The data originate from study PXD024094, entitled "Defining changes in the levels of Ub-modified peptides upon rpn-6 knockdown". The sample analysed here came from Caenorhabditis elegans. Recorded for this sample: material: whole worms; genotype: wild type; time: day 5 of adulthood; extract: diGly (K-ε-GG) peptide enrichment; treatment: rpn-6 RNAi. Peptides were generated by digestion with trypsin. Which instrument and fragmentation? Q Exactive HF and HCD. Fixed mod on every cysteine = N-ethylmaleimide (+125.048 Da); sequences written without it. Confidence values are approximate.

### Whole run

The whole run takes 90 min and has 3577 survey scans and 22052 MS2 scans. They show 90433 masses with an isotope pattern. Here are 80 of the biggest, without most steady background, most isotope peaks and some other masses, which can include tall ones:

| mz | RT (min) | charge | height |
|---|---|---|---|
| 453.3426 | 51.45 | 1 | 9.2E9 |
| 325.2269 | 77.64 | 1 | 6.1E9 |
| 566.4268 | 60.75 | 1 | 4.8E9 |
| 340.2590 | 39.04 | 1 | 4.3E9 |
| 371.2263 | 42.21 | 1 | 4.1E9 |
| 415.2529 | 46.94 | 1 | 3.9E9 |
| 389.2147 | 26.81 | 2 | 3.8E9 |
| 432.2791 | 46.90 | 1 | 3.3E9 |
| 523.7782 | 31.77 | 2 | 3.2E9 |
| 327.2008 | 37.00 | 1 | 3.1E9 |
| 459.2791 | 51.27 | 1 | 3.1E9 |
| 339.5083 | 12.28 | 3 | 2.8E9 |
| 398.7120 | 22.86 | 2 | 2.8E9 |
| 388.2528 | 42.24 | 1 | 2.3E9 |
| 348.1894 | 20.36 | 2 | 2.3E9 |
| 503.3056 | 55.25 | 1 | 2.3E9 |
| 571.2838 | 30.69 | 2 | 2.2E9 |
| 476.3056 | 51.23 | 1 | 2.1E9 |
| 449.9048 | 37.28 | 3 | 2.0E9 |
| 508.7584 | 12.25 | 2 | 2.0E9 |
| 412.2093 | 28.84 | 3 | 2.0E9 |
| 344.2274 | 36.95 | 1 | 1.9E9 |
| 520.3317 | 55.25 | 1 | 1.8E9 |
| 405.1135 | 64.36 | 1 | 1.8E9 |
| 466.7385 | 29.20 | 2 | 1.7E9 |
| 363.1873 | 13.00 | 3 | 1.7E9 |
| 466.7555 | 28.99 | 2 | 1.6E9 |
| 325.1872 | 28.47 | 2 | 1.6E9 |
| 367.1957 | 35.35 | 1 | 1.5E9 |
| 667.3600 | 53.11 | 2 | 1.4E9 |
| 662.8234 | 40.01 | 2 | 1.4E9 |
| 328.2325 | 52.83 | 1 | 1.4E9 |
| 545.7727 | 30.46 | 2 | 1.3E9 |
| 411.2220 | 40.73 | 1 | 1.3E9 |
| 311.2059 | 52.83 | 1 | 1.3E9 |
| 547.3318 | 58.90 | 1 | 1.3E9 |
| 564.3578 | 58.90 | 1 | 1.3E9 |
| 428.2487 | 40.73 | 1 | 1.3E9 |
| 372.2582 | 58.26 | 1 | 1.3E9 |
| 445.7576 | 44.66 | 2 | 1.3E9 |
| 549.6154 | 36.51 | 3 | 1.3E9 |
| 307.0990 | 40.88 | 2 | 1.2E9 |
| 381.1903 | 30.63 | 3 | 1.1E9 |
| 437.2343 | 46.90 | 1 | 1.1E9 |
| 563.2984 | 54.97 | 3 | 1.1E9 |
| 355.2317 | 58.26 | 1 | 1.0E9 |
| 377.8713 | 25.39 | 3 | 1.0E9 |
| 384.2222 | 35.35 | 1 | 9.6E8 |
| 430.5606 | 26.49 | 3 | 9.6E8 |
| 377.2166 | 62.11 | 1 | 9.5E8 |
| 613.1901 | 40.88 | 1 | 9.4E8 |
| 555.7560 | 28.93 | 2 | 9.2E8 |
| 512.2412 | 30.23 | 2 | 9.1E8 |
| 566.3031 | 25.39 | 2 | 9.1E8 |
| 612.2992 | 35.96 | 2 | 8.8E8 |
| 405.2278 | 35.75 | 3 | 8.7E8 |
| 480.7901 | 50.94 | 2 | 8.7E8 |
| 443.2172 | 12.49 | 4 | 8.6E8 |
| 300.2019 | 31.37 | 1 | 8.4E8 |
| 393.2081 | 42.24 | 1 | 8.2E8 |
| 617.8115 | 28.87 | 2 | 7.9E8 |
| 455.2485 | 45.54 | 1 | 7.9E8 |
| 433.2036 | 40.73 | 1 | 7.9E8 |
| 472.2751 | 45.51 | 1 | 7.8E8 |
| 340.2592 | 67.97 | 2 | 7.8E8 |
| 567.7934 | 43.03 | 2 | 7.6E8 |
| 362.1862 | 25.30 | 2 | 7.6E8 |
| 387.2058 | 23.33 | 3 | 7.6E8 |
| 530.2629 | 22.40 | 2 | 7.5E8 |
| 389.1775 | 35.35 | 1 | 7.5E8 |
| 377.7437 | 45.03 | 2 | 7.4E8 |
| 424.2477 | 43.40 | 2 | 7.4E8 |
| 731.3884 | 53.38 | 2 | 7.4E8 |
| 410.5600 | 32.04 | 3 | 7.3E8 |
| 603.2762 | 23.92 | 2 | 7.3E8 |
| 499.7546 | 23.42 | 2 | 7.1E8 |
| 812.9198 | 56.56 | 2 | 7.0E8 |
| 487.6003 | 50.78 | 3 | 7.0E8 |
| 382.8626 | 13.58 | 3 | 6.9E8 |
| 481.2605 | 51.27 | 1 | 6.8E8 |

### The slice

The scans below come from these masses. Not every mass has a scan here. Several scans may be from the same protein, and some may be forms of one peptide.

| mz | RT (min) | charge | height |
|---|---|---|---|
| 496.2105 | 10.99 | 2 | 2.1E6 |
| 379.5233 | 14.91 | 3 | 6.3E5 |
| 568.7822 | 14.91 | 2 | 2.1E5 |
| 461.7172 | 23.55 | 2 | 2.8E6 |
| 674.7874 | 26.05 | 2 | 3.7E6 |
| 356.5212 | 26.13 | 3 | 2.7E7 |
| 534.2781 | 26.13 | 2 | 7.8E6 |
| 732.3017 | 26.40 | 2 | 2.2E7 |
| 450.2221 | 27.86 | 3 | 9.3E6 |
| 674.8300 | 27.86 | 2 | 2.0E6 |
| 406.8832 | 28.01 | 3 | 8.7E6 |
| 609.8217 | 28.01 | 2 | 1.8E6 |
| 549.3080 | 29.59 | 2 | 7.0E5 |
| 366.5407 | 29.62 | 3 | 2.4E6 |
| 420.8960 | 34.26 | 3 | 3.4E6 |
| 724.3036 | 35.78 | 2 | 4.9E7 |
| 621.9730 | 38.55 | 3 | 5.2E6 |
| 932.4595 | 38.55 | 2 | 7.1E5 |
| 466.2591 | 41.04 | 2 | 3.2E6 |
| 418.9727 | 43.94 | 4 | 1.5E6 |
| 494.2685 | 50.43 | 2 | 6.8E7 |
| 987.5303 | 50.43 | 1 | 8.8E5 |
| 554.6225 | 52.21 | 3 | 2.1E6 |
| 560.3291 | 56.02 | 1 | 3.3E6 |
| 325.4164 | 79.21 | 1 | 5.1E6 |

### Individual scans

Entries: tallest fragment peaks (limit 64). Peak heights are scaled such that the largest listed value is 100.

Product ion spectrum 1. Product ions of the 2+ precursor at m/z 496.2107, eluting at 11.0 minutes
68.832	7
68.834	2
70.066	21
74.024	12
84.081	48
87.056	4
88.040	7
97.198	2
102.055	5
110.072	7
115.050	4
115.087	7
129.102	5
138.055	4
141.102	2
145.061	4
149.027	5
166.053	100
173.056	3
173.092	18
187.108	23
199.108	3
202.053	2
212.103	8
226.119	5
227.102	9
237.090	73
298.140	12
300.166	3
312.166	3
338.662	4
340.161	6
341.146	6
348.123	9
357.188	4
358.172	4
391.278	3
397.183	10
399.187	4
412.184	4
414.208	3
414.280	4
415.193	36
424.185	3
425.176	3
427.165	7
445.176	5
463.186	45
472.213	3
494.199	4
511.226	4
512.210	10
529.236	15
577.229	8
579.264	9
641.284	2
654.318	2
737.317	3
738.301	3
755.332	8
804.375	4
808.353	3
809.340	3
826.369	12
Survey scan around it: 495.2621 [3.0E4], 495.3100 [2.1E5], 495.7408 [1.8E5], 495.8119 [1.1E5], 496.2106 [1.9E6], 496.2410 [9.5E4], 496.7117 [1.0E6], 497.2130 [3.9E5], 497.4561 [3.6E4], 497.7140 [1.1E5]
Potential peptides:
1) DGK[+114.0429]NPEAM[+15.9949] 99%
Protein: 26S protease regulatory subunit 6A (rpt-5, O76371)
Fragment assignments: 70.066 [immonium P] | 87.056 [immonium N] | 88.040 [a1+] | 102.055 [immonium E] | 145.061 [a2+] | 166.053 [y1+] | 173.056 [b2+] | 173.092 [y2-CH4SO+] | 199.108 [int(PE-CO)] | 212.103 [int(NP)] | 227.102 [int(PE)] | 237.090 [y2+] | 298.140 [int(PEA)] | 300.166 [int(GK[+114.0429])] | 341.146 [int(NPE)] | 348.123 [y3-H2O+] | 357.188 [int(K[+114.0429]N)] | 397.183 [b3-H2O+] | 399.187 [y4-CH4SO+] | 412.184 [int(NPEA)] | 414.208 [int(GK[+114.0429]N)] | 415.193 [b3+] | 445.176 [y4-H2O+] | 463.186 [y4+] | 511.226 [b4-H2O+] | 512.210 [b4-NH3+] | 529.236 [b4+] | 577.229 [y5+] | 737.317 [b6-H2O+] | 738.301 [b6-NH3+] | 755.332 [b6+] | 808.353 [b7-H2O+] | 809.340 [b7-NH3+] | 826.369 [b7+]

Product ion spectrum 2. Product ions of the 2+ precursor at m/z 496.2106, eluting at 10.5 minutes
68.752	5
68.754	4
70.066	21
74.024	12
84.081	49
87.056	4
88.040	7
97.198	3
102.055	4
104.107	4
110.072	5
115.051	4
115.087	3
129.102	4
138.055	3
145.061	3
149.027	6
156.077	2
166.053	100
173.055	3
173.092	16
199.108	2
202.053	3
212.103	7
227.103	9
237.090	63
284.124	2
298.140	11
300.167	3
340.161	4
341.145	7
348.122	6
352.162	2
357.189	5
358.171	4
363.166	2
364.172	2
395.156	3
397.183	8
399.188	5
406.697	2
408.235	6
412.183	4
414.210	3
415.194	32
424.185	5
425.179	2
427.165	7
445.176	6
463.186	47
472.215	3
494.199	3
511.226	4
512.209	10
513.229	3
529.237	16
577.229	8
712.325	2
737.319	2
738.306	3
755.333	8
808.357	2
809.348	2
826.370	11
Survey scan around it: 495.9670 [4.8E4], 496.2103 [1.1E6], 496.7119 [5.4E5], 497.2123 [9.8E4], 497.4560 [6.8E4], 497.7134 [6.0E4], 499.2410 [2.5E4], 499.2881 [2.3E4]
Same precursor as scan 1. Shared peaks include scan 1's b3+, b4+, b6+, b7+, y1+, y2+, y4+ and y5+.
Potential peptides:
1) DGK[+114.0429]NPEAM[+15.9949] 99%
Protein: 26S protease regulatory subunit 6A (rpt-5, O76371)
Fragment assignments: 70.066 [immonium P] | 87.056 [immonium N] | 88.040 [a1+] | 102.055 [immonium E] | 145.061 [a2+] | 166.053 [y1+] | 173.055 [b2+] | 173.092 [y2-CH4SO+] | 199.108 [int(PE-CO)] | 212.103 [int(NP)] | 227.103 [int(PE)] | 237.090 [y2+] | 298.140 [int(PEA)] | 300.167 [int(GK[+114.0429])] | 341.145 [int(NPE)] | 348.122 [y3-H2O+] | 357.189 [int(K[+114.0429]N)] | 397.183 [b3-H2O+] | 399.188 [y4-CH4SO+] | 412.183 [int(NPEA)] | 414.210 [int(GK[+114.0429]N)] | 415.194 [b3+] | 445.176 [y4-H2O+] | 463.186 [y4+] | 511.226 [b4-H2O+] | 512.209 [b4-NH3+] | 513.229 [y5-CH4SO+] | 529.237 [b4+] | 577.229 [y5+] | 737.319 [b6-H2O+] | 738.306 [b6-NH3+] | 755.333 [b6+] | 808.357 [b7-H2O+] | 809.348 [b7-NH3+] | 826.370 [b7+]

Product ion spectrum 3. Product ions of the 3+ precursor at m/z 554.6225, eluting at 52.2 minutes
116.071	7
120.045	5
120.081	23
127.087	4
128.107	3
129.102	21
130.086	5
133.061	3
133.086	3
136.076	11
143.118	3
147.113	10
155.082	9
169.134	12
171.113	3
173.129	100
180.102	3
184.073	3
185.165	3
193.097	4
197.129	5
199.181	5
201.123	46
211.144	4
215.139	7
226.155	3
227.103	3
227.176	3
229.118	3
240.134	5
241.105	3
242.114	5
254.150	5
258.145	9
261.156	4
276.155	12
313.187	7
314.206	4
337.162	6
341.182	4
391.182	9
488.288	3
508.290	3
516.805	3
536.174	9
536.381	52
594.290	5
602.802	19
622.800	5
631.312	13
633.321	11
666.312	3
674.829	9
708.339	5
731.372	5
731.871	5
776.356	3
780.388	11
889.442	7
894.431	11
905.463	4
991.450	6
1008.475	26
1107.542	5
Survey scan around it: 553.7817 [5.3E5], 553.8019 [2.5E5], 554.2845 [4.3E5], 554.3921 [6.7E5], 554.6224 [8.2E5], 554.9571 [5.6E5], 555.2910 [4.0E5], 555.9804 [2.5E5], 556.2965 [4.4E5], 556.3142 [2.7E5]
Potential peptides:
1) SLLSGPVNNFK[+114.0429]DEK 99%
Protein: Innexin-3 (inx-3, Q19746)
Fragment assignments: 120.081 [immonium F] | 127.087 [int(GP-CO)] | 129.102 [y1-H2O+] | 130.086 [y1-NH3+] | 147.113 [y1+] | 155.082 [int(GP)] | 169.134 [int(PV-CO)] | 173.129 [a2+] | 197.129 [int(PV)] | 199.181 [int(LL-CO)] | 201.123 [b2+] | 227.176 [int(LL)] | 242.114 [int(SGP)] | 254.150 [int(GPV)] | 258.145 [y2-H2O+] | 276.155 [y2+] | 314.206 [b3+] | 341.182 [int(SGPV)] | 391.182 [y3+] | 594.290 [y9-NH3++] | 602.802 [y9++] | 622.800 [y10-NH3++] | 631.312 [y10++] | 633.321 [y4+] | 666.312 [y11-NH3++] | 674.829 [y11++] | 731.372 [y12++] | 731.871 [y12++ iso1] | 780.388 [y5+] | 894.431 [y6+] | 991.450 [y7-NH3+] | 1008.475 [y7+] | 1107.542 [y8+]

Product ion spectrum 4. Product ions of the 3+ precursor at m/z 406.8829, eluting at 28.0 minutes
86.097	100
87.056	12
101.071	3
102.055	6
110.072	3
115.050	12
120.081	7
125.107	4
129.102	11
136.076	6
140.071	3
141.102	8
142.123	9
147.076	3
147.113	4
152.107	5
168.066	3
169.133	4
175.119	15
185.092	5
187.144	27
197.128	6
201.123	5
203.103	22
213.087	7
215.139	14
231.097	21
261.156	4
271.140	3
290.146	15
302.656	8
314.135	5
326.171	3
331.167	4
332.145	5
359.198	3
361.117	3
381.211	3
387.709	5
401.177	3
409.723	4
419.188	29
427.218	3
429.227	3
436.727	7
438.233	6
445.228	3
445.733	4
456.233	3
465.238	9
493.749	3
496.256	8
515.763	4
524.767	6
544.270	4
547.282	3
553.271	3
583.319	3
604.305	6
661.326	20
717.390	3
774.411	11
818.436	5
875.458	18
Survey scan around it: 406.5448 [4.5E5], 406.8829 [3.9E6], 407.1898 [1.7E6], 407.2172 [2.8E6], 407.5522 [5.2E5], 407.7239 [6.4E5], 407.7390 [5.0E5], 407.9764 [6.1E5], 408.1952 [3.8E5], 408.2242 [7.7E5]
Potential peptides:
1) LTETLK[+114.0429]EDR 99%
Protein: Allophagy receptor allo-1 (allo-1, Q9U389)
Fragment assignments: 86.097 [immonium L/I] | 102.055 [immonium E] | 175.119 [y1+] | 187.144 [a2+] | 197.128 [b2-H2O+] | 203.103 [int(TE-CO)] | 213.087 [int(TE-H2O)] | 215.139 [b2+] | 231.097 [int(TE)] | 290.146 [y2+] | 314.135 [int(TET-H2O)] | 326.171 [b3-H2O+] | 331.167 [y4++] | 332.145 [int(TET)] | 387.709 [y5++] | 401.177 [y3-H2O+] | 419.188 [y3+] | 427.218 [b4-H2O+] | 429.227 [y6-H2O++] | 438.233 [y6++] | 445.228 [b4+] | 493.749 [y7-H2O++] | 544.270 [y8-H2O++] | 661.326 [y4+] | 774.411 [y5+] | 875.458 [y6+]

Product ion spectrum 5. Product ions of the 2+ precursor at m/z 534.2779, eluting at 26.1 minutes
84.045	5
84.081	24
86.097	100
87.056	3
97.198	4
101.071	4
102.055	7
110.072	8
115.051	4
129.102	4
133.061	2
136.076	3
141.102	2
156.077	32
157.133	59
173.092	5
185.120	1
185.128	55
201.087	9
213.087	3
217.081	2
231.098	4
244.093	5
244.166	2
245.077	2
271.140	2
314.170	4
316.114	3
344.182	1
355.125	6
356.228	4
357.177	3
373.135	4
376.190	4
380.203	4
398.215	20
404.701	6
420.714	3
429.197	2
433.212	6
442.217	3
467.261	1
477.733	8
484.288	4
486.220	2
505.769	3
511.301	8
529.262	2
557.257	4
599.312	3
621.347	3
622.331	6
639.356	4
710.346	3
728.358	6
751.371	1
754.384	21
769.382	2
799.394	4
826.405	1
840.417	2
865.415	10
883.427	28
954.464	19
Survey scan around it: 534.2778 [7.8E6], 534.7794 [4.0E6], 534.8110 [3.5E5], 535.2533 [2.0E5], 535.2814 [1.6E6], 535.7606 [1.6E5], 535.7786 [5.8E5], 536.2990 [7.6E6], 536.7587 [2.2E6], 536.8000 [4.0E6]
Potential peptides:
1) LAEDQLK[+114.0429]H 99%
Protein: Allophagy receptor allo-1 (allo-1, Q9U389)
Fragment assignments: 84.045 [immonium E-H2O] | 86.097 [immonium L/I] | 101.071 [immonium Q] | 102.055 [immonium E] | 110.072 [immonium H] | 156.077 [y1+] | 157.133 [a2+] | 173.092 [int(AE-CO)] | 185.128 [b2+] | 201.087 [int(AE)] | 217.081 [int(ED-CO)] | 244.093 [int(DQ)] | 245.077 [int(ED)] | 314.170 [b3+] | 316.114 [int(AED)] | 355.125 [int(EDQ-H2O)] | 356.228 [int(LK[+114.0429])] | 357.177 [int(DQL)] | 373.135 [int(EDQ)] | 380.203 [y2-H2O+] | 398.215 [y2+] | 429.197 [b4+] | 433.212 [y6-H2O++] | 442.217 [y6++] | 477.733 [y7++] | 484.288 [int(QLK[+114.0429])] | 486.220 [int(EDQL)] | 511.301 [y3+] | 529.262 [a5+] | 557.257 [b5+] | 599.312 [int(DQLK[+114.0429])] | 621.347 [y4-H2O+] | 622.331 [y4-NH3+] | 639.356 [y4+] | 754.384 [y5+] | 865.415 [y6-H2O+] | 883.427 [y6+] | 954.464 [y7+]

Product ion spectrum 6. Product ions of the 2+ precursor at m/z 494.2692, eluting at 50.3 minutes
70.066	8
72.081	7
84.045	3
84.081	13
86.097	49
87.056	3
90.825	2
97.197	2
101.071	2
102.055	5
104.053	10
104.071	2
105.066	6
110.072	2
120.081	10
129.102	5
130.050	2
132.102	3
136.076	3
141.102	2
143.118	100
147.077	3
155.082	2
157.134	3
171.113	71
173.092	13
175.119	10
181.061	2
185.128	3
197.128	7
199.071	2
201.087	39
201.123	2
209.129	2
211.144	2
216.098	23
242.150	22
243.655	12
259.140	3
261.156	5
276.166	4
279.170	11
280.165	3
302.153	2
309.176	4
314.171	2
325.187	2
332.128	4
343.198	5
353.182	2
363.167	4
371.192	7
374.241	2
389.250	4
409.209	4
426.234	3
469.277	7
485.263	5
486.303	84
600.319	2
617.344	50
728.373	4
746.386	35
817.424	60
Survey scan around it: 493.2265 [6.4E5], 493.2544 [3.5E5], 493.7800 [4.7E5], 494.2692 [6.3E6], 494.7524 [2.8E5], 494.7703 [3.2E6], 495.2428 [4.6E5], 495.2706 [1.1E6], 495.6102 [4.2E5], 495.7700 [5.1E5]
Potential peptides:
1) GLAEMPITR 99%
Protein: Ubiquitin-like protease 2 (ulp-2, Q23238)
Fragment assignments: 70.066 [immonium P] | 84.045 [immonium E-H2O] | 86.097 [immonium L/I] | 102.055 [immonium E] | 104.053 [immonium M] | 143.118 [a2+] | 157.134 [int(LA-CO)] | 171.113 [b2+] | 173.092 [int(AE-CO)] | 175.119 [y1+] | 185.128 [int(LA)] | 201.087 [int(AE)] | 211.144 [int(PI)] | 242.150 [b3+] | 243.655 [y4++] | 259.140 [y2-NH3+] | 276.166 [y2+] | 309.176 [y5++] | 314.171 [int(LAE)] | 332.128 [int(AEM)] | 343.198 [a4+] | 353.182 [b4-H2O+] | 371.192 [b4+] | 389.250 [y3+] | 469.277 [y4-NH3+] | 485.263 [p-H2O++] | 486.303 [y4+] | 600.319 [y5-NH3+] | 617.344 [y5+] | 728.373 [y6-H2O+] | 746.386 [y6+] | 817.424 [y7+]

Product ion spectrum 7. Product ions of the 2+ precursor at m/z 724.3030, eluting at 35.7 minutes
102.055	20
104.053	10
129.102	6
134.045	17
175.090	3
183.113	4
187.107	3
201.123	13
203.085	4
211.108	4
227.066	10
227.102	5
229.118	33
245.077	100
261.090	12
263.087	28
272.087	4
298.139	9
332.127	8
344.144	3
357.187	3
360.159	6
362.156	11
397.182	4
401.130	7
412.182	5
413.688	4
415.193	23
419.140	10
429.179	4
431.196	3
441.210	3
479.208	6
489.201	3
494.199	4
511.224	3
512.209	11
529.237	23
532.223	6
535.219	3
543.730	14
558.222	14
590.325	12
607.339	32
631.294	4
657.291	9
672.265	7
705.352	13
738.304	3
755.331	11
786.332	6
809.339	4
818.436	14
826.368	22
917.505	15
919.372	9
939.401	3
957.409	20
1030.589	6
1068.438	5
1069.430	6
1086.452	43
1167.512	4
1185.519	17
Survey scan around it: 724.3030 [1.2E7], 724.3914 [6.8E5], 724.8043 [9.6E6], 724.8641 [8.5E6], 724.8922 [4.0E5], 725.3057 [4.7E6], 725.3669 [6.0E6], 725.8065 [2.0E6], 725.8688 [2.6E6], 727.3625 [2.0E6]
Against scan 1, the neutral mass is about 456.18 Da heavier. Shared peaks include that scan's b3+, b4+, b6+ and b7+. Moved by the same mass: scan 1's y4+ to 919.372 (y8+ here).
Potential peptides:
1) DGK[+114.0429]NPEAMEVED 99%
Protein: 26S protease regulatory subunit 6A (rpt-5, O76371)
Fragment assignments: 102.055 [immonium E] | 104.053 [immonium M] | 134.045 [y1+] | 175.090 [int(AM-CO)] | 201.123 [int(EV-CO)] | 203.085 [int(AM)] | 211.108 [int(EV-H2O)] | 227.102 [int(PE)] | 229.118 [int(EV)] | 245.077 [y2-H2O+] | 261.090 [int(ME)] | 263.087 [y2+] | 298.139 [int(PEA)] | 332.127 [int(EAM)] | 344.144 [y3-H2O+] | 357.187 [int(K[+114.0429]N)] | 360.159 [int(MEV)] | 362.156 [y3+] | 397.182 [b3-H2O+] | 412.182 [int(NPEA)] | 413.688 [b7++] | 415.193 [b3+] | 429.179 [int(PEAM)] | 431.196 [int(AMEV)] | 479.208 [b8++] | 489.201 [int(MEVE)] | 511.224 [b4-H2O+] | 512.209 [b4-NH3+] | 529.237 [b4+] | 535.219 [b9-NH3++] | 543.730 [b9++] | 558.222 [int(PEAME)] | 657.291 [int(PEAMEV)] | 738.304 [b6-NH3+] | 755.331 [b6+] | 809.339 [b7-NH3+] | 826.368 [b7+] | 919.372 [y8+] | 939.401 [b8-H2O+] | 957.409 [b8+] | 1068.438 [b9-H2O+] | 1069.430 [b9-NH3+] | 1086.452 [b9+] | 1167.512 [b10-H2O+] | 1185.519 [b10+]

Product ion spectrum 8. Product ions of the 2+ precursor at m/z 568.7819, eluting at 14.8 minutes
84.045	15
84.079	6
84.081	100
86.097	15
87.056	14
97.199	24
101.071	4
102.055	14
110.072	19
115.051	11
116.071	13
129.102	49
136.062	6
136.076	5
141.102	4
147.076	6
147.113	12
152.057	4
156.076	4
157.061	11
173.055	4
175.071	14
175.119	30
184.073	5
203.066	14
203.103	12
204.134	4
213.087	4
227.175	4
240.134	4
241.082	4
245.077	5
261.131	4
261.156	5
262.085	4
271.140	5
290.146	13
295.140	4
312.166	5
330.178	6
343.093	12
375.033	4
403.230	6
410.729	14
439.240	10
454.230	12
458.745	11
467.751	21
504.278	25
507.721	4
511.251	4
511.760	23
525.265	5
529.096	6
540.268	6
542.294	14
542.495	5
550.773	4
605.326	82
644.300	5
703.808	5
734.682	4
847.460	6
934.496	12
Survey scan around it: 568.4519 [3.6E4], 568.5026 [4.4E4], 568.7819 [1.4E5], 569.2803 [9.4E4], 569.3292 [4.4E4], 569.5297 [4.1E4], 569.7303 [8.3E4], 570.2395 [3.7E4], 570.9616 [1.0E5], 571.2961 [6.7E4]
Potential peptides:
1) SDSK[+114.0429]TTIDR 99%
Protein: Allophagy receptor allo-1 (allo-1, Q9U389)
Fragment assignments: 86.097 [immonium L/I] | 175.071 [a2+] | 175.119 [y1+] | 203.066 [b2+] | 290.146 [y2+] | 403.230 [y3+] | 458.745 [y7-H2O++] | 467.751 [y7++] | 504.278 [y4+] | 525.265 [y8++] | 605.326 [y5+] | 847.460 [y6+] | 934.496 [y7+]

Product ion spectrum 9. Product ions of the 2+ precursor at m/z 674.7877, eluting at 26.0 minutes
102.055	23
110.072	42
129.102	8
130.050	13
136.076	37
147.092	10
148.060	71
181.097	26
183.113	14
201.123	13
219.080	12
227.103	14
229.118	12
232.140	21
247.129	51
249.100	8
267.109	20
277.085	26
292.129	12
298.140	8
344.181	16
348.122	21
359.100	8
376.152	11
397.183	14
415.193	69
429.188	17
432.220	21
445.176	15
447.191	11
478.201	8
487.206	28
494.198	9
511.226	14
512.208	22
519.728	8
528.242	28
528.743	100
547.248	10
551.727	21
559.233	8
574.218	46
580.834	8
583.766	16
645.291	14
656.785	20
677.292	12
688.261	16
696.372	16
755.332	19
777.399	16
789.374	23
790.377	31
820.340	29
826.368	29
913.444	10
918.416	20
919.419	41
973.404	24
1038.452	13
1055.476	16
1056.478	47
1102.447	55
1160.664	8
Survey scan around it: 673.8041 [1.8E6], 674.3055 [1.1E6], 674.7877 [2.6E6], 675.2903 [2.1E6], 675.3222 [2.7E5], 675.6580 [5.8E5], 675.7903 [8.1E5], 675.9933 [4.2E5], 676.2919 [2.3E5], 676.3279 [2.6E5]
Relative to scan 1, this peptide measures about 357.15 Da heavier. The peaks in common include scan 1's b3+, b6+ and b7+. Shifted by that mass: scan 1's y4+ to 820.340 (y7+ here).
Potential peptides:
1) DGK[+114.0429]NPEAM[+15.9949]EVE 99%
Protein: 26S protease regulatory subunit 6A (rpt-5, O76371)
Fragment assignments: 102.055 [immonium E] | 130.050 [y1-H2O+] | 148.060 [y1+] | 229.118 [y2-H2O+] | 247.129 [y2+] | 298.140 [int(PEA)] | 348.122 [int(EAM[+15.9949])] | 376.152 [int(M[+15.9949]EV)] | 397.183 [b3-H2O+] | 415.193 [b3+] | 445.176 [int(PEAM[+15.9949])] | 447.191 [int(AM[+15.9949]EV)] | 478.201 [b8-H2O++] | 487.206 [b8++] | 511.226 [b4-H2O+] | 512.208 [b4-NH3+] | 551.727 [b9++] | 574.218 [int(PEAM[+15.9949]E)] | 755.332 [b6+] | 820.340 [y7+] | 826.368 [b7+] | 973.404 [b8+] | 1038.452 [b9-CH4SO+] | 1102.447 [b9+]

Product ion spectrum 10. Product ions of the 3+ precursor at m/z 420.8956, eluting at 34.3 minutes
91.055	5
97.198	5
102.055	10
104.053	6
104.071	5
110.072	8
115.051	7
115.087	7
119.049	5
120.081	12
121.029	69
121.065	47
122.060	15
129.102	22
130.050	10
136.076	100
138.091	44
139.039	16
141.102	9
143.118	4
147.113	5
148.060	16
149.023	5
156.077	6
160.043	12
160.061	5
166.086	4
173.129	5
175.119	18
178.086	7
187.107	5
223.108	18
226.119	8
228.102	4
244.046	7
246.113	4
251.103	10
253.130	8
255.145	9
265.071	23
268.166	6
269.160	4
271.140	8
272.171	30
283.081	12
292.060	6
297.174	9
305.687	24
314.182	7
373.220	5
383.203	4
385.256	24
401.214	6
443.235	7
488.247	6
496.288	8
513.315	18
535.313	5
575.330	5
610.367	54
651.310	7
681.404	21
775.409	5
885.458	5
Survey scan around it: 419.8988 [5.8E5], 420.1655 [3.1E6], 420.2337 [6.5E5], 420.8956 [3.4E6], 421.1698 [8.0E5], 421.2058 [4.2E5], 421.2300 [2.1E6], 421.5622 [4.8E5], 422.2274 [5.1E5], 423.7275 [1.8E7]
Potential peptides:
1) YSSK[+114.0429]APQLPR 99%
Protein: ZM domain-containing protein (hpo-34, Q6A2D2)
Fragment assignments: 136.076 [immonium Y] | 175.119 [y1+] | 223.108 [a2+] | 226.119 [int(PQ)] | 251.103 [b2+] | 255.145 [y2-NH3+] | 272.171 [y2+] | 297.174 [y5-NH3++] | 305.687 [y5++] | 314.182 [int(K[+114.0429]A)] | 383.203 [int(SK[+114.0429]A-H2O)] | 385.256 [y3+] | 401.214 [int(SK[+114.0429]A)] | 488.247 [int(SSK[+114.0429]A)] | 496.288 [y4-NH3+] | 513.315 [y4+] | 610.367 [y5+] | 651.310 [b5+] | 681.404 [y6+]

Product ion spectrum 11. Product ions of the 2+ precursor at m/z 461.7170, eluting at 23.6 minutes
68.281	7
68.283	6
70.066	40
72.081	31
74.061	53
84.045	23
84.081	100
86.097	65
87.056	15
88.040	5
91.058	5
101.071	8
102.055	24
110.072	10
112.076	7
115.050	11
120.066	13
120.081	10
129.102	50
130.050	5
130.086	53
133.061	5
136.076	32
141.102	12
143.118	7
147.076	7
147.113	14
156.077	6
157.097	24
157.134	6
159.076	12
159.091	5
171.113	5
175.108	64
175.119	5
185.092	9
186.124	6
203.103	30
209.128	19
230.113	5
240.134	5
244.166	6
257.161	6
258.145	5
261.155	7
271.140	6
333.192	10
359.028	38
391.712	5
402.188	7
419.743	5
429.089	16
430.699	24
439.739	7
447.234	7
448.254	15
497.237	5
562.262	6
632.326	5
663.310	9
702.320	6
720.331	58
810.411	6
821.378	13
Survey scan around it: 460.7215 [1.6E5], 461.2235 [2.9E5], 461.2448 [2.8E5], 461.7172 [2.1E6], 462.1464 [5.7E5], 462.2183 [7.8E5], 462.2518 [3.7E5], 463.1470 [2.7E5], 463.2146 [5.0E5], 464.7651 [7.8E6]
Potential peptides:
1) TTGTDNWK 99%
Protein: Up-regulated in Daf-2 domain-containing protein (pud-2.1, G5EBF3)
Fragment assignments: 74.061 [a1+] | 84.081 [immonium K-NH3] | 87.056 [immonium N] | 88.040 [immonium D] | 129.102 [y1-H2O+] | 130.086 [y1-NH3+] | 147.113 [y1+] | 159.091 [immonium W] | 175.108 [a2+] | 185.092 [b2-H2O+] | 203.103 [b2+] | 333.192 [y2+] | 402.188 [y7-H2O++] | 447.234 [y3+] | 562.262 [y4+] | 663.310 [y5+] | 702.320 [y6-H2O+] | 720.331 [y6+] | 821.378 [y7+]

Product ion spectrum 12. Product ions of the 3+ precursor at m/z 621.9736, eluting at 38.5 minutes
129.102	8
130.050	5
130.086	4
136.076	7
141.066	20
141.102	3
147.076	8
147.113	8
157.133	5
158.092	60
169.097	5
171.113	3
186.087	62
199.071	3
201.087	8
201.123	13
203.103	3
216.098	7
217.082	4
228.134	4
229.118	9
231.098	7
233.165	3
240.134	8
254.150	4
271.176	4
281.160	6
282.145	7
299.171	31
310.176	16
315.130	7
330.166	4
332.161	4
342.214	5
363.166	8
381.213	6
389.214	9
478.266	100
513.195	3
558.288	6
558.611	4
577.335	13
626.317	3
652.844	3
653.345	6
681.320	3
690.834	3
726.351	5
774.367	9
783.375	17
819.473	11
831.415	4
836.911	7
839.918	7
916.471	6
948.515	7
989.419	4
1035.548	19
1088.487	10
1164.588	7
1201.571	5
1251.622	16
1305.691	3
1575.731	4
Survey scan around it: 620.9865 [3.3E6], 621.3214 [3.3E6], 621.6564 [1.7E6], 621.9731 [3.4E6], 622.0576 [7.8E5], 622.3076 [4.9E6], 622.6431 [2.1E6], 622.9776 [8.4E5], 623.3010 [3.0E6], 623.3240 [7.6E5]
Potential peptides:
1) NAIGGAESESEK[+114.0429]VPAYK 99%
Protein: Amino acid transporter protein 6 (aat-6, Q22397)
Fragment assignments: 129.102 [y1-H2O+] | 130.086 [y1-NH3+] | 136.076 [immonium Y] | 141.102 [int(PA-CO)] | 147.076 [y2-NH3++] | 147.113 [y1+] | 158.092 [a2+] | 169.097 [int(PA)] | 171.113 [int(IG)] | 186.087 [b2+] | 199.071 [int(ES-H2O)] | 201.087 [int(AE)] | 217.082 [int(ES)] | 228.134 [int(IGG)] | 271.176 [a3+] | 281.160 [b3-H2O+] | 282.145 [b3-NH3+] | 299.171 [b3+] | 310.176 [y2+] | 315.130 [int(GGAE)] | 332.161 [int(PAY)] | 342.214 [int(K[+114.0429]V)] | 381.213 [y3+] | 478.266 [y4+] | 558.288 [int(SEK[+114.0429]V)] | 577.335 [y5+] | 626.317 [y10++] | 690.834 [y11++] | 726.351 [y12++] | 774.367 [y14-H2O++] | 783.375 [y14++] | 819.473 [y6+] | 839.918 [y15++] | 948.515 [y7+] | 1035.548 [y8+] | 1164.588 [y9+] | 1251.622 [y10+]

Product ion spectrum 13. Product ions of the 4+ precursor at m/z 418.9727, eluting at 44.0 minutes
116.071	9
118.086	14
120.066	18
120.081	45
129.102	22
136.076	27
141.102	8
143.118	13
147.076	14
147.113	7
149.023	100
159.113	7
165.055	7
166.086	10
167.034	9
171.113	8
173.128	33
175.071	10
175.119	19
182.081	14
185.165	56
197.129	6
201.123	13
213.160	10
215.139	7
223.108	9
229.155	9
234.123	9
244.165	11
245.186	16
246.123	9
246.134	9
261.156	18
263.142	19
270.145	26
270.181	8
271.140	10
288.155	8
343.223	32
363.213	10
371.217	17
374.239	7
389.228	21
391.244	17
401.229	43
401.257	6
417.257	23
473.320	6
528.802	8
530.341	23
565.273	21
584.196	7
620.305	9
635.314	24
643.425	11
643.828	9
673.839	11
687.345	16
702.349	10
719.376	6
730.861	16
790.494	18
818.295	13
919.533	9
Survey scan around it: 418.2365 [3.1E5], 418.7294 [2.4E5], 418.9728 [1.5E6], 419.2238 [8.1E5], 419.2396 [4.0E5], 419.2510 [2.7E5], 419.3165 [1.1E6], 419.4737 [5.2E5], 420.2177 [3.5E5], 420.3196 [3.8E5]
Potential peptides:
1) LVSSDDHEFIIK[+114.0429]R 99%
Protein: Elongin-C (elc-1, Q9BKS1)
Fragment assignments: 120.081 [immonium F] | 175.119 [y1+] | 185.165 [a2+] | 213.160 [b2+] | 417.257 [y2+] | 528.802 [y7++] | 530.341 [y3+] | 635.314 [y9-NH3++] | 643.425 [y4+] | 643.828 [y9++] | 687.345 [y10++] | 730.861 [y11++] | 790.494 [y5+] | 919.533 [y6+]

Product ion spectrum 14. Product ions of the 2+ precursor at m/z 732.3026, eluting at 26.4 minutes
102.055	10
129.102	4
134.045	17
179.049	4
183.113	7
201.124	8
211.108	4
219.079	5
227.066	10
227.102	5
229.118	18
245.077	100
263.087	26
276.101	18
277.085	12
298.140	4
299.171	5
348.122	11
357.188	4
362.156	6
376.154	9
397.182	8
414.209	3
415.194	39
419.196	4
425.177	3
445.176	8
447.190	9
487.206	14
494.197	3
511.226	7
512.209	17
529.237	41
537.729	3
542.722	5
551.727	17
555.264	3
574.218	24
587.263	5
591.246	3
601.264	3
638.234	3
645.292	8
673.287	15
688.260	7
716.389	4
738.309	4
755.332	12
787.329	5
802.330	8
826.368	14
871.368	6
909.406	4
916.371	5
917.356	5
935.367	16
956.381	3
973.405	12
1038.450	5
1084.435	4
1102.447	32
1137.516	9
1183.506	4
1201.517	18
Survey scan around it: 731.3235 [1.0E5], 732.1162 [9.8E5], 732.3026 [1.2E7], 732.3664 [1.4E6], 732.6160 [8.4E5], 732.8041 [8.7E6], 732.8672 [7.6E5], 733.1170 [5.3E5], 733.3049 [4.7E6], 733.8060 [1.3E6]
Against scan 7, this peptide measures about 16.00 Da heavier. The peaks in common include scan 7's b3+, b4+, b6+, b7+, y1+, y2+ and y3+. Moved by the same mass, divided by the ion's charge: scan 7's b8+ to 973.405, b8++ to 487.206, b9+ to 1102.447, b9++ to 551.727, b10+ to 1201.517.
Potential peptides:
1) DGK[+114.0429]NPEAM[+15.9949]EVED 99%
Protein: 26S protease regulatory subunit 6A (rpt-5, O76371)
Fragment assignments: 102.055 [immonium E] | 134.045 [y1+] | 201.124 [int(EV-CO)] | 211.108 [int(EV-H2O)] | 219.079 [int(AM[+15.9949])] | 227.102 [int(PE)] | 229.118 [int(EV)] | 245.077 [y2-H2O+] | 263.087 [y2+] | 277.085 [int(M[+15.9949]E)] | 298.140 [int(PEA)] | 348.122 [int(EAM[+15.9949])] | 357.188 [int(K[+114.0429]N)] | 362.156 [y3+] | 376.154 [int(M[+15.9949]EV)] | 397.182 [b3-H2O+] | 414.209 [int(GK[+114.0429]N)] | 415.194 [b3+] | 445.176 [int(PEAM[+15.9949])] | 447.190 [int(AM[+15.9949]EV)] | 487.206 [b8++] | 511.226 [b4-H2O+] | 512.209 [b4-NH3+] | 529.237 [b4+] | 542.722 [b9-H2O++] | 551.727 [b9++] | 574.218 [int(PEAM[+15.9949]E)] | 601.264 [b10++] | 638.234 [y5+] | 673.287 [int(PEAM[+15.9949]EV)] | 738.309 [b6-NH3+] | 755.332 [b6+] | 826.368 [b7+] | 871.368 [y8-CH4SO+] | 909.406 [b8-CH4SO+] | 917.356 [y8-H2O+] | 935.367 [y8+] | 956.381 [b8-NH3+] | 973.405 [b8+] | 1038.450 [b9-CH4SO+] | 1084.435 [b9-H2O+] | 1102.447 [b9+] | 1137.516 [b10-CH4SO+] | 1183.506 [b10-H2O+] | 1201.517 [b10+]

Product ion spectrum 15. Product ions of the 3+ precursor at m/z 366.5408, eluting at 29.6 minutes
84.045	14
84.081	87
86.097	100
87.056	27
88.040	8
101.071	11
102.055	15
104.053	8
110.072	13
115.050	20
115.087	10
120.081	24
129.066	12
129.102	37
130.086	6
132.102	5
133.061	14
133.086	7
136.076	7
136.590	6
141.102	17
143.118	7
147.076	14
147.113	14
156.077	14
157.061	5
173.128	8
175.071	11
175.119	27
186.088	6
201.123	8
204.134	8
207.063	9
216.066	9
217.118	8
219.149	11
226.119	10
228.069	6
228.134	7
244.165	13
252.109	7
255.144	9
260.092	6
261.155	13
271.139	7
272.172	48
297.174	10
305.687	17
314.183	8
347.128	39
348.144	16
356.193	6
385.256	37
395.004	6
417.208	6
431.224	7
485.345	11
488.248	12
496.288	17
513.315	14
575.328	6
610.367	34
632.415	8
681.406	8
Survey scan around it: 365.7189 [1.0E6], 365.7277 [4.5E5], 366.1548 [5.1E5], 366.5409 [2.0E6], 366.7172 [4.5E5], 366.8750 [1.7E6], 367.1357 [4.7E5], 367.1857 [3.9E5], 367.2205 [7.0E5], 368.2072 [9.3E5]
Against scan 10, this peptide measures about 163.06 Da lighter. The peaks in common include that scan's y1+, y2+, y3+, y4+, y5+, y5++ and y6+. Shifted by that mass: scan 10's b5+ to 488.248 (b4+ here).
Potential peptides:
1) SSK[+114.0429]APQLPR 99%
Protein: ZM domain-containing protein (hpo-34, Q6A2D2)
Fragment assignments: 84.045 [immonium Q-NH3] | 86.097 [immonium L/I] | 101.071 [immonium Q] | 136.590 [y2++] | 147.076 [a2+] | 157.061 [b2-H2O+] | 175.071 [b2+] | 175.119 [y1+] | 255.144 [y2-NH3+] | 272.172 [y2+] | 297.174 [y5-NH3++] | 305.687 [y5++] | 385.256 [y3+] | 417.208 [b3+] | 488.248 [b4+] | 496.288 [y4-NH3+] | 513.315 [y4+] | 610.367 [y5+] | 681.406 [y6+]

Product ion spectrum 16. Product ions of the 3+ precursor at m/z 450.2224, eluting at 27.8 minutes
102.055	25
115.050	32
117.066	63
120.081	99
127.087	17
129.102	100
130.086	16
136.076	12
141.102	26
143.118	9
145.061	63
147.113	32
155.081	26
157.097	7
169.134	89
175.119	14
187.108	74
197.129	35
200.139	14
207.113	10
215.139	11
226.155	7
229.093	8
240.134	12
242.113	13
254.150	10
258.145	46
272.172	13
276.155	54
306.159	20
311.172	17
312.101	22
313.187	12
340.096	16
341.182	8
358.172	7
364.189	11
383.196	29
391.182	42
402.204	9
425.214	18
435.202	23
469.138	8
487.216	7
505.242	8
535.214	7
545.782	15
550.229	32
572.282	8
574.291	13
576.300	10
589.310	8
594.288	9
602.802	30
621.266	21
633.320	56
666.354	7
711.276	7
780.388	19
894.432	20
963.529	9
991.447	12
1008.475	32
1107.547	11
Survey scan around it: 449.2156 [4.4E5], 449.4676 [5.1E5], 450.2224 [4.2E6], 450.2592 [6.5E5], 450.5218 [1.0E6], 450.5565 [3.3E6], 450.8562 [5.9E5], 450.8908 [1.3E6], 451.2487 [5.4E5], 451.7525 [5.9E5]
Relative to scan 3, the neutral mass is about 313.20 Da lighter. Recurring here: that scan's y2+, y3+, y4+, y5+, y6+, y7+, y8+ and y9++.
Potential peptides:
1) SGPVNNFK[+114.0429]DEK 99%
Protein: Innexin-3 (inx-3, Q19746)
Fragment assignments: 102.055 [immonium E] | 117.066 [a2+] | 120.081 [immonium F] | 127.087 [int(GP-CO)] | 129.102 [y1-H2O+] | 130.086 [y1-NH3+] | 145.061 [b2+] | 147.113 [y1+] | 155.081 [int(GP)] | 169.134 [int(PV-CO)] | 197.129 [int(PV)] | 229.093 [int(NN)] | 242.113 [b3+] | 254.150 [int(GPV)] | 258.145 [y2-H2O+] | 276.155 [y2+] | 311.172 [int(PVN)] | 313.187 [a4+] | 341.182 [b4+] | 358.172 [int(K[+114.0429]D)] | 391.182 [y3+] | 402.204 [y9+++] | 425.214 [int(PVNN)] | 487.216 [int(K[+114.0429]DE)] | 505.242 [int(FK[+114.0429]D)] | 572.282 [int(PVNNF)] | 594.288 [y9-NH3++] | 602.802 [y9++] | 633.320 [y4+] | 780.388 [y5+] | 894.432 [y6+] | 991.447 [y7-NH3+] | 1008.475 [y7+] | 1107.547 [y8+]

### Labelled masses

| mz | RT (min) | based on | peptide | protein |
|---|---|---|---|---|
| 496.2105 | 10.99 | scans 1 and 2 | DGK[+114.0429]NPEAM[+15.9949] | rpt-5 |
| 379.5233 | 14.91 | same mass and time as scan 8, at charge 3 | SDSK[+114.0429]TTIDR | allo-1 |
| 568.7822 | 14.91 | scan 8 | SDSK[+114.0429]TTIDR | allo-1 |
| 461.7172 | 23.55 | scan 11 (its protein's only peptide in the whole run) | TTGTDNWK | pud-2.1 (rests on one peptide) |
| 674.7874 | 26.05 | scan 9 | DGK[+114.0429]NPEAM[+15.9949]EVE | rpt-5 |
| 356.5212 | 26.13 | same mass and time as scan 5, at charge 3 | LAEDQLK[+114.0429]H | allo-1 |
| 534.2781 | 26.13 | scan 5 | LAEDQLK[+114.0429]H | allo-1 |
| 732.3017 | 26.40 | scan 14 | DGK[+114.0429]NPEAM[+15.9949]EVED | rpt-5 |
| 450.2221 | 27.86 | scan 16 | SGPVNNFK[+114.0429]DEK | inx-3 |
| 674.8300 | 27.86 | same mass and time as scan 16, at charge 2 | SGPVNNFK[+114.0429]DEK | inx-3 |
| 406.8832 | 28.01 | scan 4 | LTETLK[+114.0429]EDR | allo-1 |
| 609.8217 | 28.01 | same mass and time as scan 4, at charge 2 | LTETLK[+114.0429]EDR | allo-1 |
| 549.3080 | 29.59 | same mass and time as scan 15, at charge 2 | SSK[+114.0429]APQLPR | hpo-34 |
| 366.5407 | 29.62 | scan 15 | SSK[+114.0429]APQLPR | hpo-34 |
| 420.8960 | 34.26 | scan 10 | YSSK[+114.0429]APQLPR | hpo-34 |
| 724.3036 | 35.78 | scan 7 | DGK[+114.0429]NPEAMEVED | rpt-5 |
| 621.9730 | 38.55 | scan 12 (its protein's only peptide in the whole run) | NAIGGAESESEK[+114.0429]VPAYK | aat-6 (rests on one peptide) |
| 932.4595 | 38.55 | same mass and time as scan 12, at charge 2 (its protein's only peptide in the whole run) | NAIGGAESESEK[+114.0429]VPAYK | aat-6 (rests on one peptide) |
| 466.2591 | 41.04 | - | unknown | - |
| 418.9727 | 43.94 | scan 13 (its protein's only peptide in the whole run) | LVSSDDHEFIIK[+114.0429]R | elc-1 (rests on one peptide) |
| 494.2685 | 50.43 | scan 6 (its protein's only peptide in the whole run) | GLAEMPITR | ulp-2 (rests on one peptide) |
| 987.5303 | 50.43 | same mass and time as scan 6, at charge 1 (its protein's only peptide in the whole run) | GLAEMPITR | ulp-2 (rests on one peptide) |
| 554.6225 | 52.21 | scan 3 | SLLSGPVNNFK[+114.0429]DEK | inx-3 |
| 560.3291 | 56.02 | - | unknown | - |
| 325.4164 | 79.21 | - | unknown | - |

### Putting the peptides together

- Scans 1, 2, 7, 9 and 14: 3 peptides of 26S protease regulatory subunit 6A (rpt-5, O76371). These scans cover residues 9-20 of its 430 residues.
- Scans 3 and 16: 2 peptides of Innexin-3 (inx-3, Q19746). These scans cover residues 316-329 of its 420 residues.
- Scans 4, 5 and 8: 3 peptides of Allophagy receptor allo-1 (allo-1, Q9U389). These scans cover residues 85-93, 246-254 and 282-289 of its 402 residues.
- Scans 10 and 15: 2 peptides of ZM domain-containing protein (hpo-34, Q6A2D2). These scans cover residues 1085-1094 of its 1453 residues.